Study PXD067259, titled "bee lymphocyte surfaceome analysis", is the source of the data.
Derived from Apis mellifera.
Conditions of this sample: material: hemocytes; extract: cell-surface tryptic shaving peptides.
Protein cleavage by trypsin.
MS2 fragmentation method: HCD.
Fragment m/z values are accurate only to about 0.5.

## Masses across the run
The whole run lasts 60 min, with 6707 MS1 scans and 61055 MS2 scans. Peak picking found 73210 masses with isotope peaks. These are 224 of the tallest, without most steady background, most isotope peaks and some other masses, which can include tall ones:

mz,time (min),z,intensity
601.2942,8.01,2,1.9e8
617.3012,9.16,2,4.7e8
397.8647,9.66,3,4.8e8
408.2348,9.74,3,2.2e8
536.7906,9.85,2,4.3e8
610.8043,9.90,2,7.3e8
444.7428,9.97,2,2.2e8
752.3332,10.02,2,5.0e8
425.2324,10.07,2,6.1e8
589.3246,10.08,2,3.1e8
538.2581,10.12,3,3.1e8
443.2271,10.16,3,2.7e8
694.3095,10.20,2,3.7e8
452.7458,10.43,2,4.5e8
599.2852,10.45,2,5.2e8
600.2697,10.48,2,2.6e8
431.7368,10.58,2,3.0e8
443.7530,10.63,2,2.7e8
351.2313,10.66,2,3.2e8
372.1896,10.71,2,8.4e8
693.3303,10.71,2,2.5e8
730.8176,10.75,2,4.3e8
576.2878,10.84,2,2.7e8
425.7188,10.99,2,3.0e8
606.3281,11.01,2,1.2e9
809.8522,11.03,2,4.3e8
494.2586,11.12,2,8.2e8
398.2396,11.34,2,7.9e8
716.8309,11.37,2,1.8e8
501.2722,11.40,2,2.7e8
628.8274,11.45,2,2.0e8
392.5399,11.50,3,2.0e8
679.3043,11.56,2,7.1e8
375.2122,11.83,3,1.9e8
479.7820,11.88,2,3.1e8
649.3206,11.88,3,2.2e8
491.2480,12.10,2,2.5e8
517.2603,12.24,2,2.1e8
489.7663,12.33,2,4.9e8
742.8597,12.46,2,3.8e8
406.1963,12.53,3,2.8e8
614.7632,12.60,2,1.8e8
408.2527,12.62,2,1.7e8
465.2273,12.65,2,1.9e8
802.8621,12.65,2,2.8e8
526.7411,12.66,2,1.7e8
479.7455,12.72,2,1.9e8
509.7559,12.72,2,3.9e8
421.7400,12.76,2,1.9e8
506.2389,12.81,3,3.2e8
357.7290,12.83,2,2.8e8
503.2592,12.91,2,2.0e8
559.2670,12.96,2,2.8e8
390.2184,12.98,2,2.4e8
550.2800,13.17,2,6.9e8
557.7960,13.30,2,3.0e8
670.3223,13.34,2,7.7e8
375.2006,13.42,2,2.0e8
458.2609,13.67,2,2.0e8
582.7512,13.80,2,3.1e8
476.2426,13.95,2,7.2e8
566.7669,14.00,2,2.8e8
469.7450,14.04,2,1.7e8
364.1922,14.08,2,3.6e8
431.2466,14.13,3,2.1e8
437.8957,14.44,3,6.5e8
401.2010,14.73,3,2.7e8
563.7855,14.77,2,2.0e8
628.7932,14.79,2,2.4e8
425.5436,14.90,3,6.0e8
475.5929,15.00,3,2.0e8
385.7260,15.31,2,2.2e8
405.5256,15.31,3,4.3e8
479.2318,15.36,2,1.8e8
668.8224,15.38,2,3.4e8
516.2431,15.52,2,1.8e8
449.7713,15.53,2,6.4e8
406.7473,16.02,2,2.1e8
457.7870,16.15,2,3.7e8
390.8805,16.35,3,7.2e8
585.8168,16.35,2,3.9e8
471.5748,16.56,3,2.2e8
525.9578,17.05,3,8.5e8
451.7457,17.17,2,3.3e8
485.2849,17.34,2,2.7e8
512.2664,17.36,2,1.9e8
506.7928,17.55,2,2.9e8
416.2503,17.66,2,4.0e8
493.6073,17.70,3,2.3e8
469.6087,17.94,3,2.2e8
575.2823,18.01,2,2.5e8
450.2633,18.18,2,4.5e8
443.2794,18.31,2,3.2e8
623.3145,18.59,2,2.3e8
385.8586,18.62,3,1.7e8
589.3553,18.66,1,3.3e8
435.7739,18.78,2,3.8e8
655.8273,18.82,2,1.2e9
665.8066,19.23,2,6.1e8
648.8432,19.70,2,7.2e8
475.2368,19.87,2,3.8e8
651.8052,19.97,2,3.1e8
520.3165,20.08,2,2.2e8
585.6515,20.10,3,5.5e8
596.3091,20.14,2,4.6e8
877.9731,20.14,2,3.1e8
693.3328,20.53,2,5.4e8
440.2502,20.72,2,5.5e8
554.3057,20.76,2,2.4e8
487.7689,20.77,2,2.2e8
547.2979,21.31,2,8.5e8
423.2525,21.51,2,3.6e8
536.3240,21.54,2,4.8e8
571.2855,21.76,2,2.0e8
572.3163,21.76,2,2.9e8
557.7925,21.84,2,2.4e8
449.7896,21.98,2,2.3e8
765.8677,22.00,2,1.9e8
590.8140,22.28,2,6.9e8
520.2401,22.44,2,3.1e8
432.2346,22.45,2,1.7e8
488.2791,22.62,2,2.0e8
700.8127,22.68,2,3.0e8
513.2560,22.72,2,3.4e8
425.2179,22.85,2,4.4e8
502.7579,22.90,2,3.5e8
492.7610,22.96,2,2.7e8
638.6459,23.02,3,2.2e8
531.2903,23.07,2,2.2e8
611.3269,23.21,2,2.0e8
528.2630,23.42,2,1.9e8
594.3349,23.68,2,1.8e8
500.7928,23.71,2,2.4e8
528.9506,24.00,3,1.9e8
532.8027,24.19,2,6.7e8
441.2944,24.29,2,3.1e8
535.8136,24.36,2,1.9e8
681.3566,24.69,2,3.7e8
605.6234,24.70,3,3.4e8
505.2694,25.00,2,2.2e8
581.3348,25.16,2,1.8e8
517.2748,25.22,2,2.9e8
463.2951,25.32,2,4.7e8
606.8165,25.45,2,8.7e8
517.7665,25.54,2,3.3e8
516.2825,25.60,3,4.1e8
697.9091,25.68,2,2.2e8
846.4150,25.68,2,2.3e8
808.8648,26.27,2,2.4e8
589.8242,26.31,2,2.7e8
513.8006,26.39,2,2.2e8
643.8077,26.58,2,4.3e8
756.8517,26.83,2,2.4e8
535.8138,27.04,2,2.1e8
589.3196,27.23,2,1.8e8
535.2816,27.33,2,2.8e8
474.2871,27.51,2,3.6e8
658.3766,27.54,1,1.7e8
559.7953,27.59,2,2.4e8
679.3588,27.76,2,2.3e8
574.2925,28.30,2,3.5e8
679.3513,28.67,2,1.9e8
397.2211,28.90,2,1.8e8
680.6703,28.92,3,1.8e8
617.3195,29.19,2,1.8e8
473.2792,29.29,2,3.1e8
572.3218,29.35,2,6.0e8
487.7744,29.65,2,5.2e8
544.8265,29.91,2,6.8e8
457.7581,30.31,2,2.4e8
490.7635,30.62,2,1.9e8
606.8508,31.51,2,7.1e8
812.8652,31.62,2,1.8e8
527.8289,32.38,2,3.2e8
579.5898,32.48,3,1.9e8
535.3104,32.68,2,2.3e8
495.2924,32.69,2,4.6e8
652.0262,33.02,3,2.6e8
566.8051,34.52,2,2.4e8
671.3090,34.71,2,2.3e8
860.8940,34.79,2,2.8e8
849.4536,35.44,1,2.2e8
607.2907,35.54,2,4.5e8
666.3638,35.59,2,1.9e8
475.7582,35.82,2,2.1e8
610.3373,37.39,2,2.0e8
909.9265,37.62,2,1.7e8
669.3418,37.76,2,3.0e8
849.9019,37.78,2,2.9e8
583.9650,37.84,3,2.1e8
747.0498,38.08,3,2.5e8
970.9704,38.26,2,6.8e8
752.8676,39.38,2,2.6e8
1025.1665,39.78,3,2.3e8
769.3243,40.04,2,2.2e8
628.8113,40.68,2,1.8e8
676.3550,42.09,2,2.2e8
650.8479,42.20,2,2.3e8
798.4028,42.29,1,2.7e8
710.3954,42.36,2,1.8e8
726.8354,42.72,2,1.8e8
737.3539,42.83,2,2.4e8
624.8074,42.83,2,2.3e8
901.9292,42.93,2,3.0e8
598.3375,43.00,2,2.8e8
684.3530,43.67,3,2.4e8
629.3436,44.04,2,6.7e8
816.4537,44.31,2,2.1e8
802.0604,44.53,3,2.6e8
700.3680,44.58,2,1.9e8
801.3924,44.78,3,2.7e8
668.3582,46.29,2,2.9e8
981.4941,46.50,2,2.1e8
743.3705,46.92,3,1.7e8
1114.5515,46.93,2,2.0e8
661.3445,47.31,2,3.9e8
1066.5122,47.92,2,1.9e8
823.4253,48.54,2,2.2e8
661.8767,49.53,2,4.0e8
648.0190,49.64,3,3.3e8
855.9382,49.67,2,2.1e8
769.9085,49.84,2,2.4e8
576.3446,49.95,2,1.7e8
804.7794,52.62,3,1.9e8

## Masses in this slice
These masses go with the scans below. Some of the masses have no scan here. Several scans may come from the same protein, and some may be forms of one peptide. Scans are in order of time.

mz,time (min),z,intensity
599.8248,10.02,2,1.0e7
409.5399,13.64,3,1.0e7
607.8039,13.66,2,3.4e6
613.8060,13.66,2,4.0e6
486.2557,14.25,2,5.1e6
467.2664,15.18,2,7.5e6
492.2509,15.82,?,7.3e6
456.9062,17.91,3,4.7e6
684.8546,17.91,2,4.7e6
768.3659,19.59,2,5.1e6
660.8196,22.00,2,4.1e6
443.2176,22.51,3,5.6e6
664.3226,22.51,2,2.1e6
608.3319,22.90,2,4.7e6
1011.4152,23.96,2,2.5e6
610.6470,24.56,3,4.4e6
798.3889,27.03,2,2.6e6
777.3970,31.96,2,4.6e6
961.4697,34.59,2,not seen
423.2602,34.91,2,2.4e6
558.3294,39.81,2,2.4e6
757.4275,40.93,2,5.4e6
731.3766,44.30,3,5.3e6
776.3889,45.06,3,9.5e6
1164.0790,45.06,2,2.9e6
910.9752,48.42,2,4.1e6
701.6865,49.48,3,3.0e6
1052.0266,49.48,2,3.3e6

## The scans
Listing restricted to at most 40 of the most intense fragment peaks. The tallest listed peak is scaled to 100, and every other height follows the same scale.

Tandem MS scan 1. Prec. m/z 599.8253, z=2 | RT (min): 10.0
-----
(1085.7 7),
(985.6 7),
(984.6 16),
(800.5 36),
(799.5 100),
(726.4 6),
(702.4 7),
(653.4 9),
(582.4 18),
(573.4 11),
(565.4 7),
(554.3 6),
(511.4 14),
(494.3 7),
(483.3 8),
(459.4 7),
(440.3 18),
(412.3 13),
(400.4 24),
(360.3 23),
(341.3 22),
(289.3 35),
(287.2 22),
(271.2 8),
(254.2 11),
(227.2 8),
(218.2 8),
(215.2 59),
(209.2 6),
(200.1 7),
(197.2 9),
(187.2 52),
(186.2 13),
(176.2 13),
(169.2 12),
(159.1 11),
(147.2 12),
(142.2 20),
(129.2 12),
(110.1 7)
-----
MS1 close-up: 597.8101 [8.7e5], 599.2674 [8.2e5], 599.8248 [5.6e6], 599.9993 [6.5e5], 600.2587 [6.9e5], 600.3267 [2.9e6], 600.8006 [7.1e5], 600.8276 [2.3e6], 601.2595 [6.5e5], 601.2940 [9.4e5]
Annotation:
| m/z | ion |
|---|---|
| 147.2 | y1 |
| 218.2 | y2 |
| 289.3 | y3 |
| 360.3 | y4 |
| 459.4 | y5 |
| 573.4 | y6 |
| 287.2 | y6++ |
| 702.4 | y7 |
| 799.5 | y8 |
| 984.6 | y10 |
| 1085.7 | y11 |
| 215.2 | b2 |
| 129.2 | y1-H2O |
| 200.1 | y2-H2O |
| 271.2 | y3-H2O |
| 197.2 | b2-H2O |
| 254.2 | b3-H2O |
| 187.2 | a2 |
| 400.4 | b4 or y8++ |
| 800.5 | y8 13C |
| 985.6 | y10 13C |
Candidate: ITGQPENVAAAK - high, 99%
Source protein: Vigilin (412111, A0A7M7GQV2)

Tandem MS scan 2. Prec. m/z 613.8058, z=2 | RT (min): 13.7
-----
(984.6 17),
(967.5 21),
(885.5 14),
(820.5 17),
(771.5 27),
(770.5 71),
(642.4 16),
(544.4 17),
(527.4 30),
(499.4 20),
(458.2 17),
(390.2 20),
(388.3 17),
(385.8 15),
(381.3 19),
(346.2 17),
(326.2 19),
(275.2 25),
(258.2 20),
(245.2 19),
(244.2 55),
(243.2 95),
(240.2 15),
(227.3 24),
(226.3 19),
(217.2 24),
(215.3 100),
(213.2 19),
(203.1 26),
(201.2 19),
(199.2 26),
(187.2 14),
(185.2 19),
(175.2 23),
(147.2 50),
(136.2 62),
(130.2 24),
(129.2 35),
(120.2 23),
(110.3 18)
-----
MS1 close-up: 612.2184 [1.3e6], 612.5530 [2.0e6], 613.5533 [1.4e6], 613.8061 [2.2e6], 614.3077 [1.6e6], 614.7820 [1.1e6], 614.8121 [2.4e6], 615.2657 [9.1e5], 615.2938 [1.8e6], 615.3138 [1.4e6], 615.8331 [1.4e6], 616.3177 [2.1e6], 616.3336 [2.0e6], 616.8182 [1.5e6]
Annotation:
| m/z | ion |
|---|---|
| 147.2 | y1 |
| 381.3 | y3 |
| 544.4 | y4 |
| 770.5 | y6 |
| 385.8 | y6++ |
| 885.5 | y7 |
| 984.6 | y8 |
| 243.2 | b2 |
| 129.2 | y1-H2O |
| 226.3 | y2-H2O |
| 227.3 | y2-NH3 |
| 967.5 | y8-NH3 |
| 215.3 | a2 |
| 110.3 | imm H |
| 136.2 | imm Y |
| 771.5 | y6 13C |
Candidate: IEVDPEYHPK - high, 99%
Source protein: Vigilin (412111, A0A7M7GQV2)

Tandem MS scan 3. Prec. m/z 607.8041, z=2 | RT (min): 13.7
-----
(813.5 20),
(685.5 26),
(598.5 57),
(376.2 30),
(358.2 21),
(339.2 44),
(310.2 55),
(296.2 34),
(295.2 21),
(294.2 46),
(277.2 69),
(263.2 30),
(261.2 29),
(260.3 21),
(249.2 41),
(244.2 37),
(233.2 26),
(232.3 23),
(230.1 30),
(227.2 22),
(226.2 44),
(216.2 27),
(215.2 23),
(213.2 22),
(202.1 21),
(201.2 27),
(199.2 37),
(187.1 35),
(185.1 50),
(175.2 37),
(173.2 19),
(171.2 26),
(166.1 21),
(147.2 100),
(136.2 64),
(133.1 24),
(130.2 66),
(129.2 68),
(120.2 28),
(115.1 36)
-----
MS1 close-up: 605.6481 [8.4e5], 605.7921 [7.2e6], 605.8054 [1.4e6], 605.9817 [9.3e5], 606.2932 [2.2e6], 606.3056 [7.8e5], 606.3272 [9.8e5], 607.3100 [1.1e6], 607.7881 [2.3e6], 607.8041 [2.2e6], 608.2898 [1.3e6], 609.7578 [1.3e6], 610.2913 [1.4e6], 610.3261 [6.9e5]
Annotation:
| m/z | ion |
|---|---|
| 147.2 | y1 |
| 260.3 | y2 |
| 598.5 | y5 |
| 685.5 | y6 |
| 230.1 | b2 |
| 129.2 | y1-H2O |
| 213.2 | b2-NH3 |
Candidate: DNGNESPQLLK - fairly high, 90%
Source protein: Protein MIX23 (725961, A0A7M7G8A2)

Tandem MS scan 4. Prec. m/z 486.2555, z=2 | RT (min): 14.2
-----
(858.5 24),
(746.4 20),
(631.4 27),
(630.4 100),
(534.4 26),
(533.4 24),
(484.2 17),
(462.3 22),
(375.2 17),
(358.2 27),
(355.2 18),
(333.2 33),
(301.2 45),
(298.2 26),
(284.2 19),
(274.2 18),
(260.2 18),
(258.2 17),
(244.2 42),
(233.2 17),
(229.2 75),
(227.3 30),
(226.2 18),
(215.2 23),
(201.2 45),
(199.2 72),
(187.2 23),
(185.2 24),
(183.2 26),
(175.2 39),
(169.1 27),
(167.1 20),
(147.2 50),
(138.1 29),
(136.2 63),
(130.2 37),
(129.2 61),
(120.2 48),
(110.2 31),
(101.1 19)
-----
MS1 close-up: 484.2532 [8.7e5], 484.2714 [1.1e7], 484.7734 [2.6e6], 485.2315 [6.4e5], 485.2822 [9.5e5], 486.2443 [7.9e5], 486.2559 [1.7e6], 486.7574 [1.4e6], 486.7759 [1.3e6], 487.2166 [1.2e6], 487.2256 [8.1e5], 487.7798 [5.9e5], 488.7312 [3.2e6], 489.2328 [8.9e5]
Annotation:
| m/z | ion |
|---|---|
| 147.2 | y1 |
| 333.2 | y3 |
| 462.3 | y4 |
| 533.4 | y5 |
| 630.4 | y6 |
| 858.5 | y8 |
| 229.2 | b2 |
| 129.2 | y1-H2O |
| 201.2 | a2 |
| 258.2 | y2-H2O or y5-H2O++ |
| 631.4 | y6 13C |
Candidate: IDLPAEGEK - high, 99%
Source protein: Vigilin (412111, A0A7M7GQV2)

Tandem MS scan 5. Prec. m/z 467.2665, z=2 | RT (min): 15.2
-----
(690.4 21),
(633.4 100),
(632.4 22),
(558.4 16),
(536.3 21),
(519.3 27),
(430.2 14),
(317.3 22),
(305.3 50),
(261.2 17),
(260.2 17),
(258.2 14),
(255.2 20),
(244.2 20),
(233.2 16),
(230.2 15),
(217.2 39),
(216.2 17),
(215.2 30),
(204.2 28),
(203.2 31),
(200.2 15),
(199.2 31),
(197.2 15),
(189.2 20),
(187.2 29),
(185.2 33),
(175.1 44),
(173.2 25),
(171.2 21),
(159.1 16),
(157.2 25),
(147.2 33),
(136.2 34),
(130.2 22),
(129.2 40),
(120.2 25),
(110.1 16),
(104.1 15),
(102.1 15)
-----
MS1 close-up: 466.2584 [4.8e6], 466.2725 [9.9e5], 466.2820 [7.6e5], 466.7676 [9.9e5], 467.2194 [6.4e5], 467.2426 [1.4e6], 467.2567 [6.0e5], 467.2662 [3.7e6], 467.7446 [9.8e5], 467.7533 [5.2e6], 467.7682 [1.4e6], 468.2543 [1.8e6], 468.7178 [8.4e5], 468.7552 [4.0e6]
Annotation:
| m/z | ion |
|---|---|
| 147.2 | y1 |
| 204.2 | y2 |
| 305.3 | y3 |
| 519.3 | y5 |
| 260.2 | y5++ |
| 632.4 | y6 |
| 203.2 | b2 |
| 129.2 | y1-H2O |
| 187.2 | y2-NH3 |
| 175.1 | a2 |
Candidate: SDVITITGK - high, 99%
Source protein: Vigilin (412111, A0A7M7GQV2)

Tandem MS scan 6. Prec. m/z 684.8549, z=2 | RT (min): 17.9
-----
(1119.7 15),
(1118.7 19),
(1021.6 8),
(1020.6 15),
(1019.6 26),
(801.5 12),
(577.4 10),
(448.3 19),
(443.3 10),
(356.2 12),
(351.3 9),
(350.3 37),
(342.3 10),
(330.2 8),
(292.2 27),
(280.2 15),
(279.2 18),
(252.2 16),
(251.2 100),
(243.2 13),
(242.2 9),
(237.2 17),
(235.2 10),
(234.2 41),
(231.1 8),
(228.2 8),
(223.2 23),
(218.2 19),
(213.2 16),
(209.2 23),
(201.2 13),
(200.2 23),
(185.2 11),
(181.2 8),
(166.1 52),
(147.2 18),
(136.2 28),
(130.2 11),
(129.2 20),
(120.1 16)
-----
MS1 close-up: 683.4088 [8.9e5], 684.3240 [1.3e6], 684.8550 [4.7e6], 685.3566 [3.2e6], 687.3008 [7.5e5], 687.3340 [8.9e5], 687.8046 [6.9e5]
Annotation:
| m/z | ion |
|---|---|
| 147.2 | y1 |
| 218.2 | y2 |
| 448.3 | y4 |
| 577.4 | y5 |
| 1019.6 | y9 |
| 1118.7 | y10 |
| 251.2 | b2 |
| 350.3 | b3 |
| 129.2 | y1-H2O |
| 200.2 | y2-H2O |
| 330.2 | y3-NH3 |
| 801.5 | y7-H2O |
| 223.2 | a2 |
| 351.3 | b3 13C |
| 1020.6 | y9 13C |
| 1119.7 | y10 13C |
Candidate: IHVAEELETEAK - high, 99%
Source protein: Nucleolar protein 16 (552214, A0A7M7RAQ6)

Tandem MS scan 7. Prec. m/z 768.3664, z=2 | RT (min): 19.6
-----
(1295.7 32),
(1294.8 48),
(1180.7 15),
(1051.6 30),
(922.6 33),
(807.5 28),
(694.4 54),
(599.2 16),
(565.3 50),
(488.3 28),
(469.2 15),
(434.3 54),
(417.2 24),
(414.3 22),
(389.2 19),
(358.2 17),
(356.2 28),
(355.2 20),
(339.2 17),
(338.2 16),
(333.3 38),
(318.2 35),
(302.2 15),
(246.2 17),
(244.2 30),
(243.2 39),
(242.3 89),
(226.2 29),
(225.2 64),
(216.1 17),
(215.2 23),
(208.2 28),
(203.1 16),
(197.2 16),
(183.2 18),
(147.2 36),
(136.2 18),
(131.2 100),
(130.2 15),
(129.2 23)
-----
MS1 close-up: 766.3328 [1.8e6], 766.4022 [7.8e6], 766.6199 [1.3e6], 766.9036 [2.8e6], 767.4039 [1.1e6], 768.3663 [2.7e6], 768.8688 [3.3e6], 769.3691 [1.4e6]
Annotation:
| m/z | ion |
|---|---|
| 147.2 | y1 |
| 246.2 | y2 |
| 333.3 | y3 |
| 434.3 | y4 |
| 565.3 | y5 |
| 694.4 | y6 |
| 807.5 | y7 |
| 922.6 | y8 |
| 1051.6 | y9 |
| 1180.7 | y10 |
| 1294.8 | y11 |
| 242.3 | b2 |
| 356.2 | b3 |
| 129.2 | y1-H2O |
| 417.2 | y4-NH3 |
| 225.2 | b2-NH3 |
| 338.2 | b3-H2O |
| 339.2 | b3-NH3 |
| 1295.7 | y11 13C |
Candidate: LQNEEDIEMTSVK - high, 99%
Source protein: Nucleolar protein 16 (552214, A0A7M7RAQ6)

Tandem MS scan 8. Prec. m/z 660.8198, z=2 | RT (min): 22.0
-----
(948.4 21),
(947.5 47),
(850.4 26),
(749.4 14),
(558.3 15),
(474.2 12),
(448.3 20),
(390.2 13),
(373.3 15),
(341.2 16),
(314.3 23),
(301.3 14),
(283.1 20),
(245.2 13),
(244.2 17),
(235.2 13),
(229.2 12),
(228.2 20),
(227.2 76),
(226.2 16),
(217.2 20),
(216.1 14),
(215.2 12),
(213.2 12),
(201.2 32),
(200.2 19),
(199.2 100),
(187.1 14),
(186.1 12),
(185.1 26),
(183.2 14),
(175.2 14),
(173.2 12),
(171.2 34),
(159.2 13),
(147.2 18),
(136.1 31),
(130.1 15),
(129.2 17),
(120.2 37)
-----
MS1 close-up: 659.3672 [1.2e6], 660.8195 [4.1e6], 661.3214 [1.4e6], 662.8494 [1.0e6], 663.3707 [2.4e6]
Annotation:
| m/z | ion |
|---|---|
| 147.2 | y1 |
| 390.2 | y3 |
| 749.4 | y6 |
| 850.4 | y7 |
| 947.5 | y8 |
| 474.2 | y8++ |
| 227.2 | b2 |
| 129.2 | y1-H2O |
| 244.2 | y2-H2O |
| 373.3 | y3-NH3 |
| 199.2 | a2 |
| 120.2 | imm F |
| 948.4 | y8 13C |
Candidate: IIFPTEDDQDK - fairly high, 95%
Source protein: Vigilin (412111, A0A7M7GQV2)

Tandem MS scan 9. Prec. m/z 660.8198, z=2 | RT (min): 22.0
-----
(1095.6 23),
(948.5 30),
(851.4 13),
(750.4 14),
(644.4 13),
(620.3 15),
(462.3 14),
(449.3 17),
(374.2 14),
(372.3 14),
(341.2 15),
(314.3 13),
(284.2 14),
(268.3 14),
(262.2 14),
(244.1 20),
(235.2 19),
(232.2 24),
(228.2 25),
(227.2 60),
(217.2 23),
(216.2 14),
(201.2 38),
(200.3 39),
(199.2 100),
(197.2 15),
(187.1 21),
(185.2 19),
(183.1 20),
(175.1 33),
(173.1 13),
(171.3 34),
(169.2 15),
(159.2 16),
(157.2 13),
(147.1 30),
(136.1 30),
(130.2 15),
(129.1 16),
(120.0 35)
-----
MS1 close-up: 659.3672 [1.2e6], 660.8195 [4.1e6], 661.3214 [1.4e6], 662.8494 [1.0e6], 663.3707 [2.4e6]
Annotation:
| m/z | ion |
|---|---|
| 147.1 | y1 |
| 262.2 | y2 |
| 620.3 | y5 |
| 227.2 | b2 |
| 374.2 | b3 |
| 129.1 | y1-H2O |
| 244.1 | y2-H2O |
| 372.3 | y3-H2O |
| 199.2 | a2 |
| 120.0 | imm F |
Candidate: IIFPTEDDQDK - fairly high, 85% or other - very low, 15%
Source protein: Vigilin (412111, A0A7M7GQV2)

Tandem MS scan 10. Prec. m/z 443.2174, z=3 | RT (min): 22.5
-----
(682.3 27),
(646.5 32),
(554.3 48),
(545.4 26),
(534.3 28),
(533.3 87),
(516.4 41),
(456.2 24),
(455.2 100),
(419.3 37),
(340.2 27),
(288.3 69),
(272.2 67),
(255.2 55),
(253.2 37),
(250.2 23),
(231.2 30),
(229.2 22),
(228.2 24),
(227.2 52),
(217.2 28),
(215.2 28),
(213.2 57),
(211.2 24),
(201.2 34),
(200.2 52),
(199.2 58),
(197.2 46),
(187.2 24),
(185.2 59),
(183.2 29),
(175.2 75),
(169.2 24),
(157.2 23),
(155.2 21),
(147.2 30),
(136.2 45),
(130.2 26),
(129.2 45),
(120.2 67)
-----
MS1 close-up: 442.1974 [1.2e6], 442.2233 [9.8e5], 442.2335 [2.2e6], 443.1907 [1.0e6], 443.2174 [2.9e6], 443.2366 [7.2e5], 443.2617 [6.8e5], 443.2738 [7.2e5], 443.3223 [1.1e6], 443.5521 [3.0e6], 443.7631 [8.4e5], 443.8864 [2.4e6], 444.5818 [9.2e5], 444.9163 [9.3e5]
Annotation:
| m/z | ion |
|---|---|
| 175.2 | y1 |
| 272.2 | y2 |
| 419.3 | y3 |
| 533.3 | y4 |
| 646.5 | y5 |
| 340.2 | b3 |
| 554.3 | b5 |
| 682.3 | b6 |
| 157.2 | y1-H2O |
| 455.2 | b4 or b8++ |
| 120.2 | imm F |
| 534.3 | y4 13C |
Candidate: SDHDVQINFPR - high, 99%
Source protein: Vigilin (412111, A0A7M7GQV2)

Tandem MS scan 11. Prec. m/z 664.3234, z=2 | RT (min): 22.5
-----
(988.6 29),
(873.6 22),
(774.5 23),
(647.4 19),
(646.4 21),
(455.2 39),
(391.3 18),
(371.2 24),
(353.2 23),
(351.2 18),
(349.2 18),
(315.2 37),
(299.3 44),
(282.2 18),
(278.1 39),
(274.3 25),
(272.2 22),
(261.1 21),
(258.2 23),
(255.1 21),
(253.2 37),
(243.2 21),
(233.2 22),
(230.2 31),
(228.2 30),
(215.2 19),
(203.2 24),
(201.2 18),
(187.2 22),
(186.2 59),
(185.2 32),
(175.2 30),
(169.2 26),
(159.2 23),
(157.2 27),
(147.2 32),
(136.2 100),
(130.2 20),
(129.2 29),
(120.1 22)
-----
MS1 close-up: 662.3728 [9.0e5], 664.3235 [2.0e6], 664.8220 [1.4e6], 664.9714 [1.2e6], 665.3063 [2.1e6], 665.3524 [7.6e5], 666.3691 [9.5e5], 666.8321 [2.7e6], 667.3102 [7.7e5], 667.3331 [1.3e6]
Annotation:
| m/z | ion |
|---|---|
| 272.2 | y2 |
| 646.4 | y5 |
| 774.5 | y6 |
| 873.6 | y7 |
| 988.6 | y8 |
| 203.2 | b2 |
| 455.2 | b4 |
| 157.2 | y1-H2O |
| 255.1 | y2-NH3 |
| 175.2 | y1 or a2 |
| 120.1 | imm F |
Candidate: SDHDVQINFPR - high, 99%
Source protein: Vigilin (412111, A0A7M7GQV2)

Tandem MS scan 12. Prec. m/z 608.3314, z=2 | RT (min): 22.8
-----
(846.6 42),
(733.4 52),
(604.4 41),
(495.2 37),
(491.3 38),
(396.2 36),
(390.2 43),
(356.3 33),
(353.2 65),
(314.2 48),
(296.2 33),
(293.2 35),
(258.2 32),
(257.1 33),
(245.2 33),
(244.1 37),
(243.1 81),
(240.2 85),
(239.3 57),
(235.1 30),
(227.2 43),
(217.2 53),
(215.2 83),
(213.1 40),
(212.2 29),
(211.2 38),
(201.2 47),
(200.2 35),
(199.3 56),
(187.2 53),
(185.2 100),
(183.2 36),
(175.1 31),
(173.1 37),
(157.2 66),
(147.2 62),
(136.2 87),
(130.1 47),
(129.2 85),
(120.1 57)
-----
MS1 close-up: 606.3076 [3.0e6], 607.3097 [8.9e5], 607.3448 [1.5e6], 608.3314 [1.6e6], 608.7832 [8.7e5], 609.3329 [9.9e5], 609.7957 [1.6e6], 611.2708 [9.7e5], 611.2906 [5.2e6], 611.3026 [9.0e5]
Annotation:
| m/z | ion |
|---|---|
| 147.2 | y1 |
| 390.2 | y3 |
| 491.3 | y4 |
| 604.4 | y5 |
| 733.4 | y6 |
| 846.6 | y7 |
| 257.1 | b2 |
| 129.2 | y1-H2O |
| 353.2 | b3-NH3 |
Candidate: QQLLELTNEK - high, 99%
Source protein: Vigilin (412111, A0A7M7GQV2)

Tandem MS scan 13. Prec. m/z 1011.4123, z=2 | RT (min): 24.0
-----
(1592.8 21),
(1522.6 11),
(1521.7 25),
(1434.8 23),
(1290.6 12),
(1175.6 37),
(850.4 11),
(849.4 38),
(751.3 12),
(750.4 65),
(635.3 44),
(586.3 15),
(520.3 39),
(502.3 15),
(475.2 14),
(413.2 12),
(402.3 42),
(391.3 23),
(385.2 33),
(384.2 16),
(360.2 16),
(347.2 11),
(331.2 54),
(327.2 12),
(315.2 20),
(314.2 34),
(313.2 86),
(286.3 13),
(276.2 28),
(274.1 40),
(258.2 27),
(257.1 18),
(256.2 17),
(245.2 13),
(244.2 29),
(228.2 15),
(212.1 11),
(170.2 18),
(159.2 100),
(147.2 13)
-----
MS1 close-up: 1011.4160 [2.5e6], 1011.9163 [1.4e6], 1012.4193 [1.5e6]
Annotation:
| m/z | ion |
|---|---|
| 147.2 | y1 |
| 276.2 | y2 |
| 391.3 | y3 |
| 520.3 | y4 |
| 635.3 | y5 |
| 750.4 | y6 |
| 849.4 | y7 |
| 1175.6 | y9 |
| 1290.6 | y10 |
| 1434.8 | y12 |
| 1521.7 | y13 |
| 1592.8 | y14 |
| 274.1 | b2 |
| 331.2 | b3 |
| 258.2 | y2-H2O |
| 502.3 | y4-H2O |
| 256.2 | b2-H2O |
| 257.1 | b2-NH3 |
| 313.2 | b3-H2O |
| 402.3 | a4 |
| 751.3 | y6 13C |
| 850.4 | y7 13C |
| 1522.6 | y13 13C |
Candidate: WSGVASGSDYYVDDEDEK - high, 99%
Source protein: Phosphatidylcholine:ceramide cholinephosphotransferase 2 isoform X1 (LOC408766, A0A7M7LQ73)

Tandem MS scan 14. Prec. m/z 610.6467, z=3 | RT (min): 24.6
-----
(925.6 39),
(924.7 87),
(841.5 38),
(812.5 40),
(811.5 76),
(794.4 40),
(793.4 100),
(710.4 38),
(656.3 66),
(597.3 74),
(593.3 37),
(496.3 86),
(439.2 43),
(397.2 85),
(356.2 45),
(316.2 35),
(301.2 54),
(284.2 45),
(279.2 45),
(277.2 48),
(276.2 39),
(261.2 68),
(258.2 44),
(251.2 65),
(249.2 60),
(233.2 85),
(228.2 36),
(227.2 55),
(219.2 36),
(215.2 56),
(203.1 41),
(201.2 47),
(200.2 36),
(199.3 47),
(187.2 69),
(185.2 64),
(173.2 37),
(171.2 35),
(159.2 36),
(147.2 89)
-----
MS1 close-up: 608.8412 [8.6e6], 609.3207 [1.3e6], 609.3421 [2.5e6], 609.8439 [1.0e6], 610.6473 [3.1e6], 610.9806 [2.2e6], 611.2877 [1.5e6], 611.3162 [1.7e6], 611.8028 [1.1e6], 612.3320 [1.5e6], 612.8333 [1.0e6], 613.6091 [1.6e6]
Annotation:
| m/z | ion |
|---|---|
| 147.2 | y1 |
| 276.2 | y2 |
| 439.2 | y3 |
| 496.3 | y4 |
| 597.3 | y5 |
| 710.4 | y6 |
| 811.5 | y7 |
| 924.7 | y8 |
| 301.2 | b3 |
| 656.3 | b6 |
| 793.4 | b7 |
| 397.2 | b7++ |
| 794.4 | b7 13C |
| 812.5 | y7 13C |
| 925.6 | y8 13C |
Candidate: KGDPEEHIITITGYEK - high, 99%
Source protein: Vigilin (412111, A0A7M7GQV2)

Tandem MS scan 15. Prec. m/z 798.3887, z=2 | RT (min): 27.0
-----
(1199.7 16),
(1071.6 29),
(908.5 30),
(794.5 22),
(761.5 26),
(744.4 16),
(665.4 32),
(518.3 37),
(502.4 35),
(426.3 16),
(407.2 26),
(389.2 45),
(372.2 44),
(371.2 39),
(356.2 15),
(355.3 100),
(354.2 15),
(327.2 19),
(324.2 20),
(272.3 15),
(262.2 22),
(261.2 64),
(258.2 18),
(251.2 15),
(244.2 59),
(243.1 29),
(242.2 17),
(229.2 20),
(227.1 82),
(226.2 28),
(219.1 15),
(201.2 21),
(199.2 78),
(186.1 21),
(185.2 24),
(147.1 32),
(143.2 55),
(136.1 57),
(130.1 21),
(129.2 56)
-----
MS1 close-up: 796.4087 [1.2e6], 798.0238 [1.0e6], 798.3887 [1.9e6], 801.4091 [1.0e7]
Annotation:
| m/z | ion |
|---|---|
| 147.1 | y1 |
| 261.2 | y2 |
| 389.2 | y3 |
| 502.4 | y4 |
| 665.4 | y5 |
| 794.5 | y6 |
| 908.5 | y7 |
| 1071.6 | y8 |
| 1199.7 | y9 |
| 129.2 | y1-H2O |
| 243.1 | y2-H2O |
| 244.2 | y2-NH3 |
| 371.2 | y3-H2O |
| 372.2 | y3-NH3 |
| 251.2 | b3-NH3 |
| 143.2 | a2 |
| 136.1 | imm Y |
Candidate: GIPEQYNEYLQNK - high, 99%
Source protein: Nucleolar protein 16 (552214, A0A7M7RAQ6)

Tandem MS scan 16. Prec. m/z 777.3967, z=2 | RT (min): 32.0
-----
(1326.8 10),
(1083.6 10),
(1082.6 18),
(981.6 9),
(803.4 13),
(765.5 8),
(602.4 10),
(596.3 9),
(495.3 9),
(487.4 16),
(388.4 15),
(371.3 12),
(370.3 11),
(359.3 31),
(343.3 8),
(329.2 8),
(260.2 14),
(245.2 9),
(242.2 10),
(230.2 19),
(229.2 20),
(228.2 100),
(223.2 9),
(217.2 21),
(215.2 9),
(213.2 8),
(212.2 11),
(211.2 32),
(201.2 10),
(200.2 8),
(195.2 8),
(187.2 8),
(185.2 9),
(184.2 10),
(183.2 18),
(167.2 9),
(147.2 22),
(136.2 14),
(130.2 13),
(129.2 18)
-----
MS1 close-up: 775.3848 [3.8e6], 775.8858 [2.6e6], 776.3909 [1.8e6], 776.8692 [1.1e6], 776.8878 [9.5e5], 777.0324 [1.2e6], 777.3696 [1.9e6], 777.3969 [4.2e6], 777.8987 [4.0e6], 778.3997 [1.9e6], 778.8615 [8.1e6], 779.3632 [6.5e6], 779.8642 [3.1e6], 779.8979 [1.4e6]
Annotation:
| m/z | ion |
|---|---|
| 147.2 | y1 |
| 260.2 | y2 |
| 388.4 | y3 |
| 487.4 | y4 |
| 602.4 | y5 |
| 765.5 | y6 |
| 981.6 | y8 |
| 1082.6 | y9 |
| 1326.8 | y11 |
| 228.2 | b2 |
| 359.3 | b3 |
| 129.2 | y1-H2O |
| 370.3 | y3-H2O |
| 371.3 | y3-NH3 |
| 211.2 | b2-NH3 |
| 200.2 | a2 |
| 136.2 | imm Y |
| 1083.6 | y9 13C |
Candidate: VQMITSEYDVQIK - high, 99%
Source protein: Vigilin (412111, A0A7M7GQV2)

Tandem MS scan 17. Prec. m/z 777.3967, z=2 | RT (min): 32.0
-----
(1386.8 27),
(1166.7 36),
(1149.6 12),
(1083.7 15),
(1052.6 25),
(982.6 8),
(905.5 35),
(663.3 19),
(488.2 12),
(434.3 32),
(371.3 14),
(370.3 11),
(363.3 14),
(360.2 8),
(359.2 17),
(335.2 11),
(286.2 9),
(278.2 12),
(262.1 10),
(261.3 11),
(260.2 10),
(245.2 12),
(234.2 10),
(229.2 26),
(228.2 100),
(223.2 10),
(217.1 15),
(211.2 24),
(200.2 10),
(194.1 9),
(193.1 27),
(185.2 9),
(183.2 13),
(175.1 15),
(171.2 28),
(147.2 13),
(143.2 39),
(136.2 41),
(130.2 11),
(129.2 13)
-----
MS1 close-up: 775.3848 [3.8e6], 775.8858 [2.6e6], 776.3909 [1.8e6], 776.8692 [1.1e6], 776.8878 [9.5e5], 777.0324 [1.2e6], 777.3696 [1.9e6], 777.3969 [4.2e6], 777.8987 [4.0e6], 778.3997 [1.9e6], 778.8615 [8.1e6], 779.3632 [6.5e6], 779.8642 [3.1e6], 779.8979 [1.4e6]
The same precursor as scan 16 and at about the same time. The peaks in common include scan 16's b2, b3, y1 and y2.
Annotation:
| m/z | ion |
|---|---|
| 147.2 | y1 |
| 260.2 | y2 |
| 228.2 | b2 |
| 359.2 | b3 |
| 1166.7 | b10 |
| 129.2 | y1-H2O |
| 370.3 | y3-H2O |
| 371.3 | y3-NH3 |
| 211.2 | b2-NH3 |
| 1149.6 | b10-NH3 |
| 200.2 | a2 |
| 136.2 | imm Y |
Candidate: VQMITSEYDVQIK - fairly high, 90%
Source protein: Vigilin (412111, A0A7M7GQV2)

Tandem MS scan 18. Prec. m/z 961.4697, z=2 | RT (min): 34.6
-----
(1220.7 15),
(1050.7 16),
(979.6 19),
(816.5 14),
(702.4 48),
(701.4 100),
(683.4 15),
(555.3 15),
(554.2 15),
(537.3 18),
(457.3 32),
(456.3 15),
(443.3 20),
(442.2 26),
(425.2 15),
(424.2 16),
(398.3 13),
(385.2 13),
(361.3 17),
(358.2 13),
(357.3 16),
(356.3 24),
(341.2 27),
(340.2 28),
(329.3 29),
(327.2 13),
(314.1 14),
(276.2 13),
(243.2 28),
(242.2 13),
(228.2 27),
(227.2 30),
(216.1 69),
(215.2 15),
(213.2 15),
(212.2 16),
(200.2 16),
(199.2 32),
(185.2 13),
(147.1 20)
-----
Annotation:
| m/z | ion |
|---|---|
| 147.1 | y1 |
| 361.3 | y3 |
| 701.4 | y6 |
| 816.5 | y7 |
| 979.6 | y8 |
| 1220.7 | y11 |
| 216.1 | b2 |
| 329.3 | b3 |
| 443.3 | b4 |
| 242.2 | y2-H2O |
| 243.2 | y2-NH3 |
| 683.4 | y6-H2O |
| 199.2 | b2-NH3 |
| 554.2 | b5-NH3 |
Candidate: TNLNQMGLAYDPNETLK - high, 99%
Source protein: Nucleolar protein 16 (552214, A0A7M7RAQ6)

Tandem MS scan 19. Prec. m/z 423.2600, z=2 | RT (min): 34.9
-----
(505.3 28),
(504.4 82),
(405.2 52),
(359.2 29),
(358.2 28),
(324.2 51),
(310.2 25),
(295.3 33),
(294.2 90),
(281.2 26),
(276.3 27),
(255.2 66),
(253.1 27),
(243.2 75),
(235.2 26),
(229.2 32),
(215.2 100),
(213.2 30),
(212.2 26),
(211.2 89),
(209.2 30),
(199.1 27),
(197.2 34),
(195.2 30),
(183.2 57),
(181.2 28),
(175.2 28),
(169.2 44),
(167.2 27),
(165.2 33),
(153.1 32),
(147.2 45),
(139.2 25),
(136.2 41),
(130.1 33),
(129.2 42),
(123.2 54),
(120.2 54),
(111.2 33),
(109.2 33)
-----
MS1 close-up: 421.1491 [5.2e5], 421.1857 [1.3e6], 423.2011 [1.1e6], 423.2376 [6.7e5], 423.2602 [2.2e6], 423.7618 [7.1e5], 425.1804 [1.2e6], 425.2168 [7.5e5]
Annotation:
| m/z | ion |
|---|---|
| 147.2 | y1 |
| 294.2 | y2 |
| 504.4 | y4 |
| 253.1 | y4++ |
| 243.2 | b2 |
| 276.3 | y2-H2O |
| 324.2 | b3-H2O |
| 215.2 | a2 |
| 120.2 | imm F |
| 505.3 | y4 13C |
Candidate: LEVPIFK - fairly high, 95%
Source protein: Vigilin (412111, A0A7M7GQV2)

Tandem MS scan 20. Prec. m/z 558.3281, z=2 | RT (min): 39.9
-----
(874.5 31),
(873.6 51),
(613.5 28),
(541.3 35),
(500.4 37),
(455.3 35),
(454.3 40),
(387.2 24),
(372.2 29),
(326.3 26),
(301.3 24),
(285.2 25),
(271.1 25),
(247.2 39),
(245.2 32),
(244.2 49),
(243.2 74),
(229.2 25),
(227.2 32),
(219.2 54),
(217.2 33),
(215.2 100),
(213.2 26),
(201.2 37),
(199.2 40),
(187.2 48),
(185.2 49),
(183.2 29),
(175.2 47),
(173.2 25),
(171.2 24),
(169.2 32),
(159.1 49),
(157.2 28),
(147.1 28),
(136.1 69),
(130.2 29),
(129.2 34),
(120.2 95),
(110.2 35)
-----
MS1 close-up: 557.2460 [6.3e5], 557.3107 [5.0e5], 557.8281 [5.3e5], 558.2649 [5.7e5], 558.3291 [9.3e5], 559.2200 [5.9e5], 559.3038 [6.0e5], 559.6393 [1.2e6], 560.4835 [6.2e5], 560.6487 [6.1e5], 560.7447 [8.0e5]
Annotation:
| m/z | ion |
|---|---|
| 175.2 | y1 |
| 387.2 | y3 |
| 500.4 | y4 |
| 613.5 | y5 |
| 873.6 | y7 |
| 243.2 | b2 |
| 372.2 | b3 |
| 157.2 | y1-H2O |
| 271.1 | y2-NH3 |
| 215.2 | a2 |
| 874.5 | y7 13C |
Candidate: IEEMLIVIR - high, 99%
Source protein: ATPase ASNA1 homolog (409264, A0A7M7LN78)

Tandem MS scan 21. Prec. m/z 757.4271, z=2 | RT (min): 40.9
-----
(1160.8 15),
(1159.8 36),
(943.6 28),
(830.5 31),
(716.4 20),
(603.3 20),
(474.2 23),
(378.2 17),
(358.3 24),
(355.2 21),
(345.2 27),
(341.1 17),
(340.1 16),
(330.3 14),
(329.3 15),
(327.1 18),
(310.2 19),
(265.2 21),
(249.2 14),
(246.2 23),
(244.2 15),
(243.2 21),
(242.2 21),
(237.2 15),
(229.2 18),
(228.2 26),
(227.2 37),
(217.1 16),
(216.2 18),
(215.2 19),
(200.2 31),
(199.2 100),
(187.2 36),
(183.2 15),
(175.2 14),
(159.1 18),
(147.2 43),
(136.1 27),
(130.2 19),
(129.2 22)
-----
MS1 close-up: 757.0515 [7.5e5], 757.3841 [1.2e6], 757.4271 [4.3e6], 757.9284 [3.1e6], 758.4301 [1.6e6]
Annotation:
| m/z | ion |
|---|---|
| 147.2 | y1 |
| 246.2 | y2 |
| 345.2 | y3 |
| 474.2 | y4 |
| 603.3 | y5 |
| 716.4 | y6 |
| 830.5 | y7 |
| 943.6 | y8 |
| 1159.8 | y10 |
| 227.2 | b2 |
| 355.2 | b3 |
| 129.2 | y1-H2O |
| 199.2 | a2 |
| 327.1 | a3 or y3-H2O |
| 1160.8 | y10 13C |
Candidate: LLQSELNIEEVVK - high, 99%
Source protein: Protein MIX23 (725961, A0A7M7G8A2)

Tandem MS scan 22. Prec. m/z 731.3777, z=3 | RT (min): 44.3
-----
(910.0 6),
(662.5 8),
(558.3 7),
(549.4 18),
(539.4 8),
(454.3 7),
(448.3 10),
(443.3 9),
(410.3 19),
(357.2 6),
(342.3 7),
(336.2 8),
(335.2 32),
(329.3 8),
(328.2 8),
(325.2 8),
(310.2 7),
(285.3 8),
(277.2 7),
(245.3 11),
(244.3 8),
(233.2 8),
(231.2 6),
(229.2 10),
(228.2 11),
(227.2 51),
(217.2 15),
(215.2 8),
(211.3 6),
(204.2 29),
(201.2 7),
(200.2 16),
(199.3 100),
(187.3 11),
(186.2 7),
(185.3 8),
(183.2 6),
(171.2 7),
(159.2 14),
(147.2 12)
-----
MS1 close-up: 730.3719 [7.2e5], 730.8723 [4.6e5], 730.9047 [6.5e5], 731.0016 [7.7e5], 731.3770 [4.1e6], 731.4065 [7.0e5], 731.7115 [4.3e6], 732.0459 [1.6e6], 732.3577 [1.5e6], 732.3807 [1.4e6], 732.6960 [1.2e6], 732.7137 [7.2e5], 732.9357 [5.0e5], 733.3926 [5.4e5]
Against scan 8, this peptide measures about 871.49 Da heavier. Shared peaks include scan 8's b2 and y1. Shifted by that mass, divided by the ion's charge: scan 8's y8++ to 910.0 (y16++ here).
Annotation:
| m/z | ion |
|---|---|
| 147.2 | y1 |
| 204.2 | y2 |
| 335.2 | y3 |
| 448.3 | y4 |
| 549.4 | y5 |
| 662.5 | y6 |
| 910.0 | y16++ |
| 227.2 | b2 |
| 187.3 | y2-NH3 |
| 199.3 | a2 |
Candidate: IIFPTEDDQDKEVITIMGK - fairly high, 90%
Source protein: Vigilin (412111, A0A7M7GQV2)

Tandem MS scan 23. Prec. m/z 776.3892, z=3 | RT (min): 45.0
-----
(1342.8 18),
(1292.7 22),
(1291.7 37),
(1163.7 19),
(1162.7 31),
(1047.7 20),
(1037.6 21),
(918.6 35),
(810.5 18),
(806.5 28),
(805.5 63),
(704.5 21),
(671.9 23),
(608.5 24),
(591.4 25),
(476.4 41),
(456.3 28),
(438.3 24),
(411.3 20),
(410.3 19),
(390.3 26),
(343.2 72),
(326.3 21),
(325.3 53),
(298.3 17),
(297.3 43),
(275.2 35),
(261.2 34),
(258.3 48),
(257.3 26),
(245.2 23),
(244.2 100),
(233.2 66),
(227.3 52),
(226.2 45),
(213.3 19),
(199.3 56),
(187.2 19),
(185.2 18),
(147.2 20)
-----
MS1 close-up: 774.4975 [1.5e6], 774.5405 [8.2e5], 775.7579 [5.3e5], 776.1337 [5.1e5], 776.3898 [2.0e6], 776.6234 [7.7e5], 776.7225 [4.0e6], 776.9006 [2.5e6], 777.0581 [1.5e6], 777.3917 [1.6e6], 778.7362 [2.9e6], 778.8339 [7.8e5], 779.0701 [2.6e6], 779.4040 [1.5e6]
Annotation:
| m/z | ion |
|---|---|
| 147.2 | y1 |
| 275.2 | y2 |
| 390.3 | y3 |
| 608.5 | y5 |
| 810.5 | y7 |
| 1037.6 | y9 |
| 1342.8 | y12 |
| 671.9 | y12++ |
| 244.2 | b2 |
| 343.2 | b3 |
| 456.3 | b4 |
| 257.3 | y2-H2O |
| 258.3 | y2-NH3 |
| 591.4 | y5-NH3 |
| 226.2 | b2-H2O |
| 325.3 | b3-H2O |
| 438.3 | b4-H2O |
Candidate: ENVLIISTDPAHNISDAFDQK - high, 99%
Source protein: ATPase ASNA1 homolog (409264, A0A7M7LN78)

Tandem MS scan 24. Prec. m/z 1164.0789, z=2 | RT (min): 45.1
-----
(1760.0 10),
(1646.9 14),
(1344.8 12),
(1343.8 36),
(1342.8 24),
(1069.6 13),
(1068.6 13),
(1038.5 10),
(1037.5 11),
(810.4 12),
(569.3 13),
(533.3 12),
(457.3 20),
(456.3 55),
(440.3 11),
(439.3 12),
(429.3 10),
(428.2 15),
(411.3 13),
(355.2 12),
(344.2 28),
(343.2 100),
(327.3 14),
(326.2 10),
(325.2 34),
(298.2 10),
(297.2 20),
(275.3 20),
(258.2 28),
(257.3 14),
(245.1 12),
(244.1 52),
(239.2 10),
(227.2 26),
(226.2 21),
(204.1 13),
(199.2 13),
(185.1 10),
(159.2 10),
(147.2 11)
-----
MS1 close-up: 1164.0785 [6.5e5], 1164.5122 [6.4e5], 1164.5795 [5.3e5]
The same neutral mass as scan 23, at another charge and at about the same time. Shared peaks include scan 23's b2, b3, b4, y1, y2, y7, y9 and y12.
Annotation:
| m/z | ion |
|---|---|
| 147.2 | y1 |
| 275.3 | y2 |
| 810.4 | y7 |
| 1037.5 | y9 |
| 1342.8 | y12 |
| 244.1 | b2 |
| 343.2 | b3 |
| 456.3 | b4 |
| 569.3 | b5 |
| 257.3 | y2-H2O |
| 258.2 | y2-NH3 |
| 226.2 | b2-H2O |
| 227.2 | b2-NH3 |
| 325.2 | b3-H2O |
| 439.3 | b4-NH3 |
| 428.2 | a4 |
| 457.3 | b4 13C |
Candidate: ENVLIISTDPAHNISDAFDQK - fairly high, 90%
Source protein: ATPase ASNA1 homolog (409264, A0A7M7LN78)

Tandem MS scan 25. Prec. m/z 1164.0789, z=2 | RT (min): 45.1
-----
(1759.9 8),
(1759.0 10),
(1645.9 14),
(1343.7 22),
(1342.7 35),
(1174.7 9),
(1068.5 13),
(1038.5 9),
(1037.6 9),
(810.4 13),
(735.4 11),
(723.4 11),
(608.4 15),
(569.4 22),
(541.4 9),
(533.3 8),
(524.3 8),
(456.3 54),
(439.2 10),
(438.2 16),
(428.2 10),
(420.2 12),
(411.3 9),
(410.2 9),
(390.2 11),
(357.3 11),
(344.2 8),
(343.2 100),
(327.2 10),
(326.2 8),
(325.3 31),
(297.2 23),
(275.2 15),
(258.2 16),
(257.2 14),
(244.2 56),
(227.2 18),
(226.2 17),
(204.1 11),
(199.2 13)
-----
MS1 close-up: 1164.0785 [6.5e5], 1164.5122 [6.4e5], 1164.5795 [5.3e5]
The same precursor as scan 24 and at about the same time. Shared peaks include scan 24's b2, b3, b4, b5, y2, y7, y9 and y12.
Annotation:
| m/z | ion |
|---|---|
| 275.2 | y2 |
| 390.2 | y3 |
| 608.4 | y5 |
| 723.4 | y6 |
| 810.4 | y7 |
| 1037.6 | y9 |
| 1174.7 | y10 |
| 1342.7 | y12 |
| 1645.9 | y15 |
| 1759.0 | y16 |
| 244.2 | b2 |
| 343.2 | b3 |
| 456.3 | b4 |
| 569.4 | b5 |
| 257.2 | y2-H2O |
| 258.2 | y2-NH3 |
| 226.2 | b2-H2O |
| 227.2 | b2-NH3 |
| 325.3 | b3-H2O |
| 438.2 | b4-H2O |
| 428.2 | a4 |
| 541.4 | a5 |
| 1343.7 | y12 13C |
| 1759.9 | y16 13C |
Candidate: ENVLIISTDPAHNISDAFDQK - high, 99%
Source protein: ATPase ASNA1 homolog (409264, A0A7M7LN78)

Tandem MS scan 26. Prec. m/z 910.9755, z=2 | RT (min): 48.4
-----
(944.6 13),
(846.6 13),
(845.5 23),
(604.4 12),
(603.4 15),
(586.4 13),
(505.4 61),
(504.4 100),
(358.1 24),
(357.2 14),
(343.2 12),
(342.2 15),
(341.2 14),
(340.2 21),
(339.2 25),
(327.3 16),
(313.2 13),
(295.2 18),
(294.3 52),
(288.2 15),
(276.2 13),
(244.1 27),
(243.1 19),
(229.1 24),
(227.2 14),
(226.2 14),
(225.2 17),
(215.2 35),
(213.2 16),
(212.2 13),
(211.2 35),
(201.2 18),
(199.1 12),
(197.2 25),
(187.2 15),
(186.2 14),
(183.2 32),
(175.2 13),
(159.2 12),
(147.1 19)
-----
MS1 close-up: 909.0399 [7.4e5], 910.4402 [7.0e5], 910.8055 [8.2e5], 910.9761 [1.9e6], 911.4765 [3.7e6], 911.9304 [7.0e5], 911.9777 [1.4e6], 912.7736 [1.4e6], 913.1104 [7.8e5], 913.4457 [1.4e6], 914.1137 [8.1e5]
Compared with scan 19, this peptide measures about 975.43 Da heavier. Recurring here: scan 19's y1, y2 and y4.
Annotation:
| m/z | ion |
|---|---|
| 147.1 | y1 |
| 294.3 | y2 |
| 504.4 | y4 |
| 603.4 | y5 |
| 845.5 | y7 |
| 944.6 | y8 |
| 243.1 | b2 |
| 357.2 | b3 |
| 276.2 | y2-H2O |
| 586.4 | y5-NH3 |
| 225.2 | b2-H2O |
| 339.2 | b3-H2O |
| 215.2 | a2 |
Candidate: ELNENNYVLEVPIFK - high, 99%
Source protein: Vigilin (412111, A0A7M7GQV2)

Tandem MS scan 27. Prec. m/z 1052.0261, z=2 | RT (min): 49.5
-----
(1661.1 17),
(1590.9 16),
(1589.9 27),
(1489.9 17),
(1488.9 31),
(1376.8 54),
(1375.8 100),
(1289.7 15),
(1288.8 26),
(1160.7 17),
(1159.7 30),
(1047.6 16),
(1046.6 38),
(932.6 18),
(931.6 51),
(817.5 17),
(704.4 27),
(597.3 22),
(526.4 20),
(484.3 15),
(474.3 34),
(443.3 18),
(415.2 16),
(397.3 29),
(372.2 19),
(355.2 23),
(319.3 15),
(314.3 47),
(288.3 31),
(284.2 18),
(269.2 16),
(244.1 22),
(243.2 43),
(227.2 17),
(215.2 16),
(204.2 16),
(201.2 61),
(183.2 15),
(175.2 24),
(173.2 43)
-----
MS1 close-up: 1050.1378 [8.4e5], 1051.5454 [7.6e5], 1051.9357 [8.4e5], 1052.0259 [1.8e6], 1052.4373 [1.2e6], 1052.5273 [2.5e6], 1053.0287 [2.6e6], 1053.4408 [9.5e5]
Annotation:
| m/z | ion |
|---|---|
| 175.2 | y1 |
| 288.3 | y2 |
| 474.3 | y4 |
| 704.4 | y6 |
| 817.5 | y7 |
| 931.6 | y8 |
| 1046.6 | y9 |
| 1159.7 | y10 |
| 1288.8 | y11 |
| 1375.8 | y12 |
| 1488.9 | y13 |
| 1589.9 | y14 |
| 1661.1 | y15 |
| 201.2 | b2 |
| 314.3 | b3 |
| 443.3 | b4 |
| 183.2 | b2-H2O |
| 597.3 | b6-H2O |
| 173.2 | a2 |
| 415.2 | a4 |
| 932.6 | y8 13C |
| 1047.6 | y9 13C |
| 1160.7 | y10 13C |
| 1289.7 | y11 13C |
| 1376.8 | y12 13C |
| 1489.9 | y13 13C |
| 1590.9 | y14 13C |
Candidate: AELEATISEIDNITEGEIR - high, 99%
Source protein: Vigilin (412111, A0A7M7GQV2)

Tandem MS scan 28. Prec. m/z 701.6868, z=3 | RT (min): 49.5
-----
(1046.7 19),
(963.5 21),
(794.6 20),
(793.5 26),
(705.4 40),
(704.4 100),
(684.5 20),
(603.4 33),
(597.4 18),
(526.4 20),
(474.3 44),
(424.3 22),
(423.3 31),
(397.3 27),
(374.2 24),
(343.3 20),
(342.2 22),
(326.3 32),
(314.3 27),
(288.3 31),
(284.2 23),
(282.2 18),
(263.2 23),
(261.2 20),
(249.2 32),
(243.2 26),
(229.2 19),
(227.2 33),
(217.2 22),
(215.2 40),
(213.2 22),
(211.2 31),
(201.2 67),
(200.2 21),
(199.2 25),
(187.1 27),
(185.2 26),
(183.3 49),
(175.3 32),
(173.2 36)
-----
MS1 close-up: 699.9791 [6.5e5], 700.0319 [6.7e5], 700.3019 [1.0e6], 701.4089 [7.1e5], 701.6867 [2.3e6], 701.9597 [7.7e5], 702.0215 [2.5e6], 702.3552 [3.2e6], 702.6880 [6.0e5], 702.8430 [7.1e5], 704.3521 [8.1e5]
The same neutral mass as scan 27, in a different charge state and at about the same time. Recurring here: that scan's b2, b3, y1, y2, y4, y6 and y9.
Annotation:
| m/z | ion |
|---|---|
| 175.3 | y1 |
| 288.3 | y2 |
| 474.3 | y4 |
| 603.4 | y5 |
| 704.4 | y6 |
| 1046.7 | y9 |
| 201.2 | b2 |
| 314.3 | b3 |
| 597.4 | b6-H2O |
| 173.2 | a2 |
| 705.4 | y6 13C |
Candidate: AELEATISEIDNITEGEIR - fairly high, 90%
Source protein: Vigilin (412111, A0A7M7GQV2)

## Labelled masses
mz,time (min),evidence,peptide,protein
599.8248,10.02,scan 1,ITGQPENVAAAK,Vigilin (A0A7M7GQV2)
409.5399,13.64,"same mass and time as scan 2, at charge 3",IEVDPEYHPK,Vigilin (A0A7M7GQV2)
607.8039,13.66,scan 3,DNGNESPQLLK,Protein MIX23 (A0A7M7G8A2)
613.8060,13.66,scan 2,IEVDPEYHPK,Vigilin (A0A7M7GQV2)
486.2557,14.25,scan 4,IDLPAEGEK,Vigilin (A0A7M7GQV2)
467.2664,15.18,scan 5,SDVITITGK,Vigilin (A0A7M7GQV2)
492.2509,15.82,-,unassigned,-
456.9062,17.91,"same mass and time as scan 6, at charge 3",IHVAEELETEAK,Nucleolar protein 16 (A0A7M7RAQ6)
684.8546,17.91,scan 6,IHVAEELETEAK,Nucleolar protein 16 (A0A7M7RAQ6)
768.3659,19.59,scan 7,LQNEEDIEMTSVK,Nucleolar protein 16 (A0A7M7RAQ6)
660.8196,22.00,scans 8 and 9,IIFPTEDDQDK,Vigilin (A0A7M7GQV2)
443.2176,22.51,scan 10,SDHDVQINFPR,Vigilin (A0A7M7GQV2)
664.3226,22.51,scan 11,SDHDVQINFPR,Vigilin (A0A7M7GQV2)
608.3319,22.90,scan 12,QQLLELTNEK,Vigilin (A0A7M7GQV2)
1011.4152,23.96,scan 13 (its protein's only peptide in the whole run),WSGVASGSDYYVDDEDEK,Phosphatidylcholine:ceramide cholinephosphotransferase 2 isoform X1 (A0A7M7LQ73) (rests on one peptide)
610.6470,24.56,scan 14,KGDPEEHIITITGYEK,Vigilin (A0A7M7GQV2)
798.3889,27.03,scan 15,GIPEQYNEYLQNK,Nucleolar protein 16 (A0A7M7RAQ6)
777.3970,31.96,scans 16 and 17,VQMITSEYDVQIK,Vigilin (A0A7M7GQV2)
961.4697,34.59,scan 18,TNLNQMGLAYDPNETLK,Nucleolar protein 16 (A0A7M7RAQ6)
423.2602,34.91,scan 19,LEVPIFK,Vigilin (A0A7M7GQV2)
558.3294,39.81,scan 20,IEEMLIVIR,ATPase ASNA1 homolog (A0A7M7LN78)
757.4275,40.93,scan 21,LLQSELNIEEVVK,Protein MIX23 (A0A7M7G8A2)
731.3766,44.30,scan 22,IIFPTEDDQDKEVITIMGK,Vigilin (A0A7M7GQV2)
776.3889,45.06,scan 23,ENVLIISTDPAHNISDAFDQK,ATPase ASNA1 homolog (A0A7M7LN78)
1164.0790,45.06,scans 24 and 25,ENVLIISTDPAHNISDAFDQK,ATPase ASNA1 homolog (A0A7M7LN78)
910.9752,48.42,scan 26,ELNENNYVLEVPIFK,Vigilin (A0A7M7GQV2)
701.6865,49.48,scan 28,AELEATISEIDNITEGEIR,Vigilin (A0A7M7GQV2)
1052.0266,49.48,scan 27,AELEATISEIDNITEGEIR,Vigilin (A0A7M7GQV2)

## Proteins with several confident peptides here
- Scans 1, 2, 4, 5, 8, 9, 10, 11, 12, 14, 16, 17, 19, 22, 26, 27 and 28: 13 peptides of Vigilin (412111, A0A7M7GQV2). These scans cover residues 551-565, 590-607, 689-698, 736-754, 763-781, 871-883, 918-929, 1022-1031 and 1045-1071 of its 1233 residues.
- Scans 3 and 21: 2 peptides of Protein MIX23 (725961, A0A7M7G8A2). These scans cover residues 88-98 and 109-121 of its 143 residues.
- Scans 6, 7, 15 and 18: 4 peptides of Nucleolar protein 16 (552214, A0A7M7RAQ6). These scans cover residues 49-65, 90-114 and 169-181 of its 183 residues.
- Scans 20, 23, 24 and 25: 2 peptides of ATPase ASNA1 homolog (409264, A0A7M7LN78). These scans cover residues 55-75 and 216-224 of its 339 residues.